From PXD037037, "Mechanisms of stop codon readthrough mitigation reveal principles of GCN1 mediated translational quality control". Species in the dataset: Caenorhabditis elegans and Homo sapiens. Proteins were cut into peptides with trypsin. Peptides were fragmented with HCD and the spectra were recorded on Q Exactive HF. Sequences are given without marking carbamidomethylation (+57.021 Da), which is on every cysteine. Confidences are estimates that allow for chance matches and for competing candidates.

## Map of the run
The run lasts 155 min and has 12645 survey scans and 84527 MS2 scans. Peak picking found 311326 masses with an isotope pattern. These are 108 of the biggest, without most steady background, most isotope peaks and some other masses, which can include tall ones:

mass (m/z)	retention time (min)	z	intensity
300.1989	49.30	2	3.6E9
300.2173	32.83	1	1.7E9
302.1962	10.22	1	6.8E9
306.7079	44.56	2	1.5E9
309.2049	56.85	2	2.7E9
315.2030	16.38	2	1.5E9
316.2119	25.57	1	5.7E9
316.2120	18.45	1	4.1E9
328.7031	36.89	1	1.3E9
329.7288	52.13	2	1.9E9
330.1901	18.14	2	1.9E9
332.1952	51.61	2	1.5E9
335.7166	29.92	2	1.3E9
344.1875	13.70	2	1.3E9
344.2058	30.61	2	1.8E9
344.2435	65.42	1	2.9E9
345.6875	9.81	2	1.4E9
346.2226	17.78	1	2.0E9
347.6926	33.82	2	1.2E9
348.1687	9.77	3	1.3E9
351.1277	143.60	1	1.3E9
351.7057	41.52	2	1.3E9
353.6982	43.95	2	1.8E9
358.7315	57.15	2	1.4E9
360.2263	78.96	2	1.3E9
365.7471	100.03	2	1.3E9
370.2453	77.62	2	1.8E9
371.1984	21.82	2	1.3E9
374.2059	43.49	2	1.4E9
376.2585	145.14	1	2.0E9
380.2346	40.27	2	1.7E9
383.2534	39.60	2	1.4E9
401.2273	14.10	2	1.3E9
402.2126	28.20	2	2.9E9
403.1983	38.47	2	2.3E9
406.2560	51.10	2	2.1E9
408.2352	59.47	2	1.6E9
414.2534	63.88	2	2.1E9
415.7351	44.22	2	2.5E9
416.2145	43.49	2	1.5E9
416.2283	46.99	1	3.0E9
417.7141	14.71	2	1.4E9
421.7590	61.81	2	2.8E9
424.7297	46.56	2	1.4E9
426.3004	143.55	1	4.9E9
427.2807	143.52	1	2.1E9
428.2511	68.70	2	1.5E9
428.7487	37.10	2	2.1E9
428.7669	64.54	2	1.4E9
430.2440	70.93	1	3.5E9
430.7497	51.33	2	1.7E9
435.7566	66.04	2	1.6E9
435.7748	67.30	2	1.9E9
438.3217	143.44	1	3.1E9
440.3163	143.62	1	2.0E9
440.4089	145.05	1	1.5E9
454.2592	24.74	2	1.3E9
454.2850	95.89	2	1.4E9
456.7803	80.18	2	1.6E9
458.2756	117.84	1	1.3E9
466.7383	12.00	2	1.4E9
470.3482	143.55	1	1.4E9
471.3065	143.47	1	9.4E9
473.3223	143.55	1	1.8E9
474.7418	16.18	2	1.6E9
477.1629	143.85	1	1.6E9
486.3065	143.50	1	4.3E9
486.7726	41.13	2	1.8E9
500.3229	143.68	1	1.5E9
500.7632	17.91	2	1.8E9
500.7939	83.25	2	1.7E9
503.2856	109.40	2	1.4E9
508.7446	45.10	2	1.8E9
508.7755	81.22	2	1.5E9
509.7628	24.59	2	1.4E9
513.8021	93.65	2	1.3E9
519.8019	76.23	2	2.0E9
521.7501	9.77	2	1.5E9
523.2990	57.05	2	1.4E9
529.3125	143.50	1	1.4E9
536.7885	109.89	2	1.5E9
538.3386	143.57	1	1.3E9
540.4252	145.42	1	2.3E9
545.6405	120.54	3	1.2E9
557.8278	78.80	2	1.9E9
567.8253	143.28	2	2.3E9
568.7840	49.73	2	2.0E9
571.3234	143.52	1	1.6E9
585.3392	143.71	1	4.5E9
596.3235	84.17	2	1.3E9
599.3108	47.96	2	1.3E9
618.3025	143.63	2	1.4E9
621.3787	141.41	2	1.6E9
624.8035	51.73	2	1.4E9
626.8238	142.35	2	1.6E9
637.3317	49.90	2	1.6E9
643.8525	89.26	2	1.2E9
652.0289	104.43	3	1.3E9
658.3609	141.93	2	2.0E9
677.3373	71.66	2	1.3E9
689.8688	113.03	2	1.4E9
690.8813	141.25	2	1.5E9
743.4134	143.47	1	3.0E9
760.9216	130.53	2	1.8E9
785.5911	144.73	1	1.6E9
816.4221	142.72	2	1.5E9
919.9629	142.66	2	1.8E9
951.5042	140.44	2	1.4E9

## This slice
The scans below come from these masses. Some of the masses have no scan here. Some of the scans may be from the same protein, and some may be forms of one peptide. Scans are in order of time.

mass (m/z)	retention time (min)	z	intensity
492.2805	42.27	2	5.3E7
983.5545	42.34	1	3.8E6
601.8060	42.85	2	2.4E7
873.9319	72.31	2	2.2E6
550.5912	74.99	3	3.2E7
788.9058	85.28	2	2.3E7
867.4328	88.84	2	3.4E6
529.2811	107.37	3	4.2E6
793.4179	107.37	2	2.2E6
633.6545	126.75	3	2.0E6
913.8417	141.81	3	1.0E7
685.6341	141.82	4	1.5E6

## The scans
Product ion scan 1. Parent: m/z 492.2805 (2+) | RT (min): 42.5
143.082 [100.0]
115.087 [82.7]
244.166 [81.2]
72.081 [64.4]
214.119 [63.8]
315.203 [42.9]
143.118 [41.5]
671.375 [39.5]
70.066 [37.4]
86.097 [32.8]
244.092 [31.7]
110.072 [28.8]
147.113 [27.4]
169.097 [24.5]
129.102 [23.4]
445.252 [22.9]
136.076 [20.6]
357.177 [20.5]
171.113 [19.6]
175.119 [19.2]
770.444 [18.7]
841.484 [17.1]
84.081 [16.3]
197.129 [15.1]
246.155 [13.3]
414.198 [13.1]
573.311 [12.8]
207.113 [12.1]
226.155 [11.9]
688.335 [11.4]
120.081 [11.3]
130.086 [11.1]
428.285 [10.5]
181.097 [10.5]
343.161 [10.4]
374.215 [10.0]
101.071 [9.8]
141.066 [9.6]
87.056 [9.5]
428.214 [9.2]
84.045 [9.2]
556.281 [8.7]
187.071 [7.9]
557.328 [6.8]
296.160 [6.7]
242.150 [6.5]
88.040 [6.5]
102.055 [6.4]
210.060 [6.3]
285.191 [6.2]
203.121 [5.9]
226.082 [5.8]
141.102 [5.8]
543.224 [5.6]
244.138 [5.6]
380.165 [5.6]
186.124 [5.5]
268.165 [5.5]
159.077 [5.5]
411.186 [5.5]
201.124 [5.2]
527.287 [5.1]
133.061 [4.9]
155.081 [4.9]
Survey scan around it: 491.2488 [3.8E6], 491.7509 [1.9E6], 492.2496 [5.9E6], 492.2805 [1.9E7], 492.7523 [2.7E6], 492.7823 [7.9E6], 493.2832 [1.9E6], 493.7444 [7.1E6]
Ion assignments: 147.113 (y1 +K), 244.166 (y2 +P), 315.203 (y3 +A), 428.285 (y4 +I), 557.328 (y5 +E), 671.375 (y6 +N), 770.444 (y7 +V), 841.484 (y8 +A), 143.082 (b2 +AA), 214.119 (b3 +A), 556.281 (b6 +VNE), 129.102 (y1-H2O), 130.086 (y1-NH3), 226.155 (y2-H2O), 115.087 (a2), 186.124 (a3), 141.102 (int. AP-CO), 143.118 (int. AV-CO), 169.097 (int. AP), 171.113 (int. AV), 226.082 (int. NE-H2O), 242.150 (int. AAV), 244.092 (int. NE), 343.161 (int. VNE), 357.177 (int. NEI), 414.198 (int. AVNE), 428.214 (int. NEIA), 70.066 (imm(P)), 72.081 (imm(V)), 84.045 (imm(E-H2O)), 84.081 (imm(K-NH3)), 86.097 (imm(L/I)), 87.056 (imm(N)), 102.055 (imm(E))
Candidates:
1. AAAVNEIAPK	99%
Source protein: Nuclear anchorage protein 1 (anc-1, Q9N4M4)

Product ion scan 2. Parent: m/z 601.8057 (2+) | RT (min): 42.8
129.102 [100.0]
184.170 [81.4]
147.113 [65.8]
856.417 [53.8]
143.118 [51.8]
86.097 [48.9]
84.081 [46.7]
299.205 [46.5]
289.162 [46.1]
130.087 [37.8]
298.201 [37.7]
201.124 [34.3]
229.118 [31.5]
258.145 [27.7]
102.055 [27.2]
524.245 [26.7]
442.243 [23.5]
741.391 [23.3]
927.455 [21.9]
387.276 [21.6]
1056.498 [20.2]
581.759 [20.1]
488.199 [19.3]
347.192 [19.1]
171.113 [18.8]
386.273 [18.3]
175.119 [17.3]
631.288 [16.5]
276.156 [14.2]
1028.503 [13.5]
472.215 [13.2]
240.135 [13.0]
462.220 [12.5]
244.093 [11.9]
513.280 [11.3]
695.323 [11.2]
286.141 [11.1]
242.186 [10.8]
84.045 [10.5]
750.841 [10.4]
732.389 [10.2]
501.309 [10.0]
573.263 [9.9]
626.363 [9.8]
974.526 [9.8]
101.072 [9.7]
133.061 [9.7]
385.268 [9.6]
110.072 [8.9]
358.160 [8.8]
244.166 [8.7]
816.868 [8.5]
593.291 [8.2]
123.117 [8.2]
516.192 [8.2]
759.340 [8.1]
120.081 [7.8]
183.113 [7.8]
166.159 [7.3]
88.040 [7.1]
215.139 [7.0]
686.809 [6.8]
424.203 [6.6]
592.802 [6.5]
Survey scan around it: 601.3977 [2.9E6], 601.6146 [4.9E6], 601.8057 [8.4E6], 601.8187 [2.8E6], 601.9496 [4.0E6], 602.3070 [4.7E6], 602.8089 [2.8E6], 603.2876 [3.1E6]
Ion assignments: 147.113 (y1 +K), 276.156 (y2 +E), 347.192 (y3 +A), 462.220 (y4 +D), 442.243 (b4), 513.280 (b5 +A), 626.363 (b6 +L), 741.391 (b7 +D), 856.417 (b8 +D), 927.455 (b9 +A), 1056.498 (b10 +E), 129.102 (y1-H2O), 130.087 (y1-NH3), 258.145 (y2-H2O), 1028.503 (a10), 592.802 (prec-H2O 2+), 593.291 (prec-NH3 2+), 244.093 (int. GDA), 286.141 (int. LGD), 84.045 (imm(E-H2O)), 84.081 (imm(K-NH3)), 86.097 (imm(L/I)), 88.040 (imm(D)), 102.055 (imm(E))
Candidates:
1. RLGDALDDAEK	99%
Source protein: Nuclear anchorage protein 1 (anc-1, Q9N4M4)

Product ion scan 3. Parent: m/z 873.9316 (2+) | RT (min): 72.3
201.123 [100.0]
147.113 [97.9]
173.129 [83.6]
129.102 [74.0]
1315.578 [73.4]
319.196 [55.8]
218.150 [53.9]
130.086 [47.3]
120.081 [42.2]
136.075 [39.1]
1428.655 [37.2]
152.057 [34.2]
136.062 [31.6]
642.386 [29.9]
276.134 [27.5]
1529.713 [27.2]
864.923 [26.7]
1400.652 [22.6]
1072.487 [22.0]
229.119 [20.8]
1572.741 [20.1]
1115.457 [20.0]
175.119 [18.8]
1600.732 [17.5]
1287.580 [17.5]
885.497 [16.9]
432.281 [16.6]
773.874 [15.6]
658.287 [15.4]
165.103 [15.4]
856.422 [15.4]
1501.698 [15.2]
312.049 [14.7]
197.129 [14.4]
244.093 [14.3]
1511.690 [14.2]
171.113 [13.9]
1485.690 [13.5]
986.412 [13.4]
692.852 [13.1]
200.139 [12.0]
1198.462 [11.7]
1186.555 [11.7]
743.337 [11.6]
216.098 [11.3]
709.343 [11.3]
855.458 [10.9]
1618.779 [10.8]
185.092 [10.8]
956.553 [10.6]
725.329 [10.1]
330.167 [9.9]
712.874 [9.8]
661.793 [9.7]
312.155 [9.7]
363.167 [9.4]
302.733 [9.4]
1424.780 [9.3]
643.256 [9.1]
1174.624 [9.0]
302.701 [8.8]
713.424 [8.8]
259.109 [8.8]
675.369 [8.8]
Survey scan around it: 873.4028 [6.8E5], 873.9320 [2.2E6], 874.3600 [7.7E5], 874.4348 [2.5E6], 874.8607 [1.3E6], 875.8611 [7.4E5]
Ion assignments: 147.113 (y1 +K), 218.150 (y2 +A), 319.196 (y3 +T), 432.281 (y4 +L), 675.369 (y6 +NE), 1174.624 (y10), 709.343 (y12 2+ +NE), 773.874 (y13 2+ +E), 201.123 (b2 +SI), 330.167 (b3 +E), 1072.487 (b9), 1186.555 (b10 +N), 1315.578 (b11 +E), 658.287 (b11 2+), 1428.655 (b12 +L), 1529.713 (b13 +T), 1600.732 (b14 +A), 129.102 (y1-H2O), 130.086 (y1-NH3), 200.139 (y2-H2O), 1400.652 (y12-NH3), 312.155 (b3-H2O), 1511.690 (b13-H2O), 173.129 (a2), 1287.580 (a11), 1572.741 (a14), 864.923 (prec-H2O 2+), 216.098 (int. EN-CO), 244.093 (int. EN)
Candidates:
1. SIENEIRDDNELTAK	99%
Source protein: Nuclear anchorage protein 1 (anc-1, Q9N4M4)

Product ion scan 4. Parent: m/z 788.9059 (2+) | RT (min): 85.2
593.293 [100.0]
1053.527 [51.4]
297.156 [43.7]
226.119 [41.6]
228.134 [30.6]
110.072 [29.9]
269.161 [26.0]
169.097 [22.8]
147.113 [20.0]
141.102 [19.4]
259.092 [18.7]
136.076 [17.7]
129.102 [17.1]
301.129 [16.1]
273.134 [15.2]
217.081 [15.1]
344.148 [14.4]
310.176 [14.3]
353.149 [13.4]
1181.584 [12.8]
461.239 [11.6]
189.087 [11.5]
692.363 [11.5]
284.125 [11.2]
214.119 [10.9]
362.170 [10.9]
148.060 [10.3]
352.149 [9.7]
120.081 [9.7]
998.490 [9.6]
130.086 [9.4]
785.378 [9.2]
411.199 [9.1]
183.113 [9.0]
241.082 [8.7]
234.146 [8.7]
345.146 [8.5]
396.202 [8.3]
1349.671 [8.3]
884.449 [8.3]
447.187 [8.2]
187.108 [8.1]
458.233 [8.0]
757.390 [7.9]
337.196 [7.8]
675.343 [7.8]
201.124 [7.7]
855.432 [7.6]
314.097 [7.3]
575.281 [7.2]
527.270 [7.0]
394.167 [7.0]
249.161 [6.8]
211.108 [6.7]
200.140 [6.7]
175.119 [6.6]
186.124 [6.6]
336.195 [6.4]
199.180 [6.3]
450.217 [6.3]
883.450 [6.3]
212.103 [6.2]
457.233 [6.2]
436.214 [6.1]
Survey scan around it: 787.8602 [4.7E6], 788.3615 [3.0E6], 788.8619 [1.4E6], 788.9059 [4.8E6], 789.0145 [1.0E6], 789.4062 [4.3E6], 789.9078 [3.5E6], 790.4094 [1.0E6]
Ion assignments: 147.113 (y1 +K), 234.146 (y2 +S), 450.217 (y4 +TD), 301.129 (b2 +HY), 129.102 (y1-H2O), 130.086 (y1-NH3), 396.202 (b3-H2O), 273.134 (a2), 110.072 (imm(H)), 136.076 (imm(Y))
Candidates:
1. HYLTAANELITDSK with an M+1 precursor	70%
Source protein: Nuclear anchorage protein 1 (anc-1, Q9N4M4), if the peptide is right

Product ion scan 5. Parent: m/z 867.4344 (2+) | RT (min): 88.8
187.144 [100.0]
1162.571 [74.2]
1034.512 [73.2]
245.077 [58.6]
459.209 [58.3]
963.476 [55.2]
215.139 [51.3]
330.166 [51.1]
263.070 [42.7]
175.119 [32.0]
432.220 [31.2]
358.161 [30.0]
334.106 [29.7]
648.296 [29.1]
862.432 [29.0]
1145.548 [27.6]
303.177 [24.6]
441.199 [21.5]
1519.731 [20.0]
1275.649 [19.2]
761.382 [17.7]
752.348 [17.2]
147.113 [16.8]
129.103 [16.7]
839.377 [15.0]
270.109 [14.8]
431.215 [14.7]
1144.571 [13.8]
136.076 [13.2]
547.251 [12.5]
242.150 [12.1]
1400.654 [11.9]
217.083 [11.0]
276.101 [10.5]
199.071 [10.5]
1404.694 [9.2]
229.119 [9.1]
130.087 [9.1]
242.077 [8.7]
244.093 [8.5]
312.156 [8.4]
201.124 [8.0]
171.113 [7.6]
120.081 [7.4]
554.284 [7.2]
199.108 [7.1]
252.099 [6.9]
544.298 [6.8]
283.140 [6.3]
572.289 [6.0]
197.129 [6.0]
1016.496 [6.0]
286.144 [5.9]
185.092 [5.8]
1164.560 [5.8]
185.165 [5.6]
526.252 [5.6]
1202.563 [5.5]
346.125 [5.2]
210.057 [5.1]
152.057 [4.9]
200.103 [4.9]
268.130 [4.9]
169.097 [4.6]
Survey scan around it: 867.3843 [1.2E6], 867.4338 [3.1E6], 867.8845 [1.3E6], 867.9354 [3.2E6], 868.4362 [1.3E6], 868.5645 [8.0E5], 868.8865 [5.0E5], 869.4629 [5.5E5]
Ion assignments: 175.119 (y1 +R), 303.177 (y2 +Q), 432.220 (y3 +E), 547.251 (y4 +D), 648.296 (y5 +T), 761.382 (y6 +L), 862.432 (y7 +T), 963.476 (y8 +T), 1034.512 (y9 +A), 1162.571 (y10 +Q), 1275.649 (y11 +I), 1404.694 (y12 +E), 1519.731 (y13 +D), 215.139 (b2 +TI), 330.166 (b3 +D), 459.209 (b4 +E), 572.289 (b5 +I), 1016.496 (y9-H2O), 1144.571 (y10-H2O), 1145.548 (y10-NH3), 197.129 (b2-H2O), 312.156 (b3-H2O), 441.199 (b4-H2O), 554.284 (b5-H2O), 187.144 (a2), 431.215 (a4), 544.298 (a5), 199.071 (int. TD-H2O), 200.103 (int. QA), 201.124 (int. ID-CO), 217.083 (int. TD), 229.119 (int. ID), 242.150 (int. IQ), 245.077 (int. DE), 346.125 (int. TDE), 358.161 (int. IDE)
Candidates:
1. TIDEIQATTLTDEQR	99%
Source protein: Nuclear anchorage protein 1 (anc-1, Q9N4M4)

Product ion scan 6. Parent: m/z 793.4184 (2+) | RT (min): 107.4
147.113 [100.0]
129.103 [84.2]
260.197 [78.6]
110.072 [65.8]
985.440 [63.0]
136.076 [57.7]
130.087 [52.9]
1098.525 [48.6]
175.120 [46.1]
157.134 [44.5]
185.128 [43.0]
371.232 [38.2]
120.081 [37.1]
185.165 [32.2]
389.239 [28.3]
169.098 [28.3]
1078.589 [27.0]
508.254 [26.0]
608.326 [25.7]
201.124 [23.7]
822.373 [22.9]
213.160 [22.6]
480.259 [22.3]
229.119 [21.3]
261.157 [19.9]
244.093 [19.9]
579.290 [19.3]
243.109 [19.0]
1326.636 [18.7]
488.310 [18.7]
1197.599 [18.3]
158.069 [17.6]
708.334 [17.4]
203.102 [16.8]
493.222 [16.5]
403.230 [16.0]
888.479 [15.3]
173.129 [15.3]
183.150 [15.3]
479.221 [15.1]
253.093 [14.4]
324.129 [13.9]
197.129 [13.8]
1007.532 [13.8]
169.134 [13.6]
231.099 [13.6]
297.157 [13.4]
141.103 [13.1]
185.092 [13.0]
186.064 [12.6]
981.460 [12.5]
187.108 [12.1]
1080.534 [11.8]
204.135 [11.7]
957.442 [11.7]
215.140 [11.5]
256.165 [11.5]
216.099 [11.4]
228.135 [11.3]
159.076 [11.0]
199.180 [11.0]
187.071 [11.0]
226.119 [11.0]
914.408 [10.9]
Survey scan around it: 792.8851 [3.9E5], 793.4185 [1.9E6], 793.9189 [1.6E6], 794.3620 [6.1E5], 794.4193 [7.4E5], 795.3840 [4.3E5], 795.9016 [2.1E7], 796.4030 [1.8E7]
Ion assignments: 147.113 (y1 +K), 260.197 (y2 +L), 389.239 (y3 +E), 488.310 (y4 +V), 1007.532 (y8), 1078.589 (y9 +A), 608.326 (y10 2+ +H), 185.128 (b2 +AL), 256.165 (b3 +A), 508.254 (b5 +DH), 579.290 (b6 +A), 708.334 (b7 +E), 822.373 (b8 +N), 985.440 (b9 +Y), 493.222 (b9 2+), 1098.525 (b10 +L), 1197.599 (b11 +V), 1326.636 (b12 +E), 129.103 (y1-H2O), 130.087 (y1-NH3), 371.232 (y3-H2O), 157.134 (a2), 480.259 (a5), 957.442 (a9), 159.076 (int. AD-CO), 185.165 (int. LV-CO), 187.071 (int. AD), 201.124 (int. VE-CO), 213.160 (int. LV), 216.099 (int. EN-CO), 229.119 (int. VE), 244.093 (int. EN), 253.093 (int. DH), 324.129 (int. ADH), 110.072 (imm(H)), 136.076 (imm(Y))
Candidates:
1. ALADHAENYLVELK	99%
Source protein: Nuclear anchorage protein 1 (anc-1, Q9N4M4)

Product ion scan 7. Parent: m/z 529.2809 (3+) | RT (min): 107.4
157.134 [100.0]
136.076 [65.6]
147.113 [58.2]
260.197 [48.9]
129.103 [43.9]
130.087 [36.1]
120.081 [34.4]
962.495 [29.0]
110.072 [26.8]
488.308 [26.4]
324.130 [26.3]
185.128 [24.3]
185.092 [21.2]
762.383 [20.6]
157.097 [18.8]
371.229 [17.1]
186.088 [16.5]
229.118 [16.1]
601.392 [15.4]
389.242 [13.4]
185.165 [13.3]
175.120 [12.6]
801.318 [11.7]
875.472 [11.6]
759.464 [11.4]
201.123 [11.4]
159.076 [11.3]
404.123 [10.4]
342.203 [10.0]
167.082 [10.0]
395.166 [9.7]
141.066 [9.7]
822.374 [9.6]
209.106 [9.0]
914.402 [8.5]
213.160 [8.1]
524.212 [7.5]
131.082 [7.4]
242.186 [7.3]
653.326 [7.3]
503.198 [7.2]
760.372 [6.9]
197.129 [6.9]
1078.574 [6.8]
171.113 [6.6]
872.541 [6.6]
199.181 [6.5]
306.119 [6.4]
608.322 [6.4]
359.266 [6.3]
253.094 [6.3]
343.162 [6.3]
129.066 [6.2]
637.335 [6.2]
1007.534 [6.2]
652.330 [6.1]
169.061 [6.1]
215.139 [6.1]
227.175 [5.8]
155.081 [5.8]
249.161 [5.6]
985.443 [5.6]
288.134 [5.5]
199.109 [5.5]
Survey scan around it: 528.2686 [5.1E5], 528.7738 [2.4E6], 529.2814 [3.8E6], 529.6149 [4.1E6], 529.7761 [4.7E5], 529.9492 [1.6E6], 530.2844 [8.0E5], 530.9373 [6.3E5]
Same neutral mass as scan 6, in a different charge state and at about the same time. The peaks in common include that scan's b9, y1, y2, y3, y4, y8, y9 and y10 2+.
Ion assignments: 147.113 (y1 +K), 260.197 (y2 +L), 389.242 (y3 +E), 488.308 (y4 +V), 601.392 (y5 +L), 1007.534 (y8 +ENY), 1078.574 (y9 +A), 608.322 (y10 2+ +H), 185.128 (b2 +AL), 822.374 (b8), 985.443 (b9 +Y), 129.103 (y1-H2O), 130.087 (y1-NH3), 242.186 (y2-H2O), 371.229 (y3-H2O), 157.134 (a2), 185.165 (int. LV-CO), 201.123 (int. VE-CO), 209.106 (int. HA), 213.160 (int. LV), 229.118 (int. VE), 253.094 (int. DH), 324.130 (int. ADH), 342.203 (int. LVE), 395.166 (int. ADHA), 110.072 (imm(H)), 136.076 (imm(Y))
Candidates:
1. ALADHAENYLVELK	99%
Source protein: Nuclear anchorage protein 1 (anc-1, Q9N4M4)

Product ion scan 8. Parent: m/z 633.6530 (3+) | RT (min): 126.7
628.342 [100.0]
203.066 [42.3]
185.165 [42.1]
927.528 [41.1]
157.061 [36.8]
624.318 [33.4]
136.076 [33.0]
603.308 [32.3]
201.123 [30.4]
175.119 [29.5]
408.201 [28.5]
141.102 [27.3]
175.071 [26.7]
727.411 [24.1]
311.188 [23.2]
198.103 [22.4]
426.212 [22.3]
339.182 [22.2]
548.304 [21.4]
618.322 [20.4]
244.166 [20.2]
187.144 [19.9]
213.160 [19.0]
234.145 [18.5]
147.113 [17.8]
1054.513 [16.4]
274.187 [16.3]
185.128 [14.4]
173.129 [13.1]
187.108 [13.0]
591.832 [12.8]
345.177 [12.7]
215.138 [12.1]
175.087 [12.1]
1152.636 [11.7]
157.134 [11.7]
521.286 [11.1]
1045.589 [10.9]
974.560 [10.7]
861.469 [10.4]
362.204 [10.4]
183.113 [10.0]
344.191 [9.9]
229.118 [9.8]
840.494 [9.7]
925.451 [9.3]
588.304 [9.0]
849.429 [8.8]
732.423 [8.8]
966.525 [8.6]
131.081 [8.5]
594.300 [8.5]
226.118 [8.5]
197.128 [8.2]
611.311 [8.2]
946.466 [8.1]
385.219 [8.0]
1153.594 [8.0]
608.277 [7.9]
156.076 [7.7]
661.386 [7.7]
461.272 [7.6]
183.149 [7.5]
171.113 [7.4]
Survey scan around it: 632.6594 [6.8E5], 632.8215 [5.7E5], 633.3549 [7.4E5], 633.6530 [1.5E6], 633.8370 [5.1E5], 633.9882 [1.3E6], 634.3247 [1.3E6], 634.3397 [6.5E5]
Ion assignments: 147.113 (y1 +K), 234.145 (y2 +S), 362.204 (y3 +Q), 461.272 (y4 +V), 548.304 (y5 +S), 661.386 (y6 +L), 732.423 (y7 +A), 861.469 (y8 +E), 974.560 (y9 +L), 1045.589 (y10 +A), 591.832 (y11 2+ +H), 203.066 (b2 +SD), 344.191 (y3-H2O), 345.177 (y3-NH3), 175.071 (a2)
Candidates:
1. SDSDLAQHALEALSVQSK	99%
Source protein: Nuclear anchorage protein 1 (anc-1, Q9N4M4)

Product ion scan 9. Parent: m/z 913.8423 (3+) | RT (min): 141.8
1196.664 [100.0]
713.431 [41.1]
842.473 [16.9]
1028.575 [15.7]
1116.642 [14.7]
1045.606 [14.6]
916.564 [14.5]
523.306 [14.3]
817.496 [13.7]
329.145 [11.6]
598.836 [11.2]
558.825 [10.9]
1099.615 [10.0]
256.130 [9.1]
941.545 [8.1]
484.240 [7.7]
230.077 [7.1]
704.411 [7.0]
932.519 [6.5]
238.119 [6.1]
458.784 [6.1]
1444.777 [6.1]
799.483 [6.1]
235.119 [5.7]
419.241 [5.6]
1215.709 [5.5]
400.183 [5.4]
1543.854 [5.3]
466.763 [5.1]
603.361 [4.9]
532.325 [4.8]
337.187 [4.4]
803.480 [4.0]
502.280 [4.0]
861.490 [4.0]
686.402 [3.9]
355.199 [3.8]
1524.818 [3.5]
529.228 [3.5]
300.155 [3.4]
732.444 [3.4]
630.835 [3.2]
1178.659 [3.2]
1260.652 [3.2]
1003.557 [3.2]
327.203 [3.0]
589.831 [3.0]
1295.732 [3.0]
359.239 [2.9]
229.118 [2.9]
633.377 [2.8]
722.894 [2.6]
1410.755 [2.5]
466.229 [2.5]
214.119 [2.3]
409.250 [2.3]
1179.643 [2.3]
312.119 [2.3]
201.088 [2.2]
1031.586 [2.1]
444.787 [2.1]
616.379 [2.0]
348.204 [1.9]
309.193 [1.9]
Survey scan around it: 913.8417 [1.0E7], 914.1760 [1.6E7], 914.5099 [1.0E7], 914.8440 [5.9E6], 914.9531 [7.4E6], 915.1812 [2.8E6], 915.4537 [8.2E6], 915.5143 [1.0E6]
Ion assignments: 359.239 (y3 +ALR), 616.379 (y6 +SAV), 713.431 (y7 +P), 842.473 (y8 +E), 941.545 (y9 +V), 1028.575 (y10 +S), 1099.615 (y11 +A), 1196.664 (y12 +P), 598.836 (y12 2+), 1295.732 (y13 +V), 1410.755 (y14 +D), 419.241 (b4), 532.325 (b5 +L), 603.361 (b6 +A), 704.411 (b7 +T), 817.496 (b8 +L), 409.250 (b8 2+), 916.564 (b9 +V), 458.784 (b9 2+), 1045.606 (b10 +E), 523.306 (b10 2+), 1116.642 (b11 +A), 558.825 (b11 2+), 1215.709 (b12 +V), 1444.777 (b14 +ND), 722.894 (b14 2+), 1543.854 (b15 +V), 1178.659 (y12-H2O), 1179.643 (y12-NH3), 589.831 (y12-H2O 2+), 686.402 (b7-H2O), 799.483 (b8-H2O), 201.088 (int. EA), 214.119 (int. VN), 229.118 (int. VE), 230.077 (int. ND), 235.119 (int. PH), 238.119 (int. PAS-H2O), 256.130 (int. PAS), 300.155 (int. VEA), 329.145 (int. VND), 348.204 (int. PHL), 355.199 (int. VPAS), 400.183 (int. AVND), 484.240 (int. PASVE), 633.377 (int. PHLATL)
Candidates:
1. IAPHLATLVEAVNDVPASVEPSAVALR	99%
Source protein: Nuclear anchorage protein 1 (anc-1, Q9N4M4)

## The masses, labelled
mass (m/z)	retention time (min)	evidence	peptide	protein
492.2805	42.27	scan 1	AAAVNEIAPK	anc-1
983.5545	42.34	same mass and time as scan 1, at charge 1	AAAVNEIAPK	anc-1
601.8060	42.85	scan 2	RLGDALDDAEK	anc-1
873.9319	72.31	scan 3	SIENEIRDDNELTAK	anc-1
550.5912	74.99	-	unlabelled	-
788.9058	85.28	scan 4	HYLTAANELITDSK with an M+1 precursor (uncertain)	anc-1, if the peptide is right
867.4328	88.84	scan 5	TIDEIQATTLTDEQR	anc-1
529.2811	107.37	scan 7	ALADHAENYLVELK	anc-1
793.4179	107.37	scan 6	ALADHAENYLVELK	anc-1
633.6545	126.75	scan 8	SDSDLAQHALEALSVQSK	anc-1
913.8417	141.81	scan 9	IAPHLATLVEAVNDVPASVEPSAVALR	anc-1
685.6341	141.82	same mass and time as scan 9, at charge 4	IAPHLATLVEAVNDVPASVEPSAVALR	anc-1

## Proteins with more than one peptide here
- Scans 1, 2, 3, 5, 6, 7, 8 and 9: 7 peptides of Nuclear anchorage protein 1 (anc-1, Q9N4M4). These scans cover residues 1230-1244, 1575-1589, 2579-2596, 2637-2650, 3106-3116, 3133-3159 and 3361-3370 of its 8545 residues. Scan 4 may belong here too.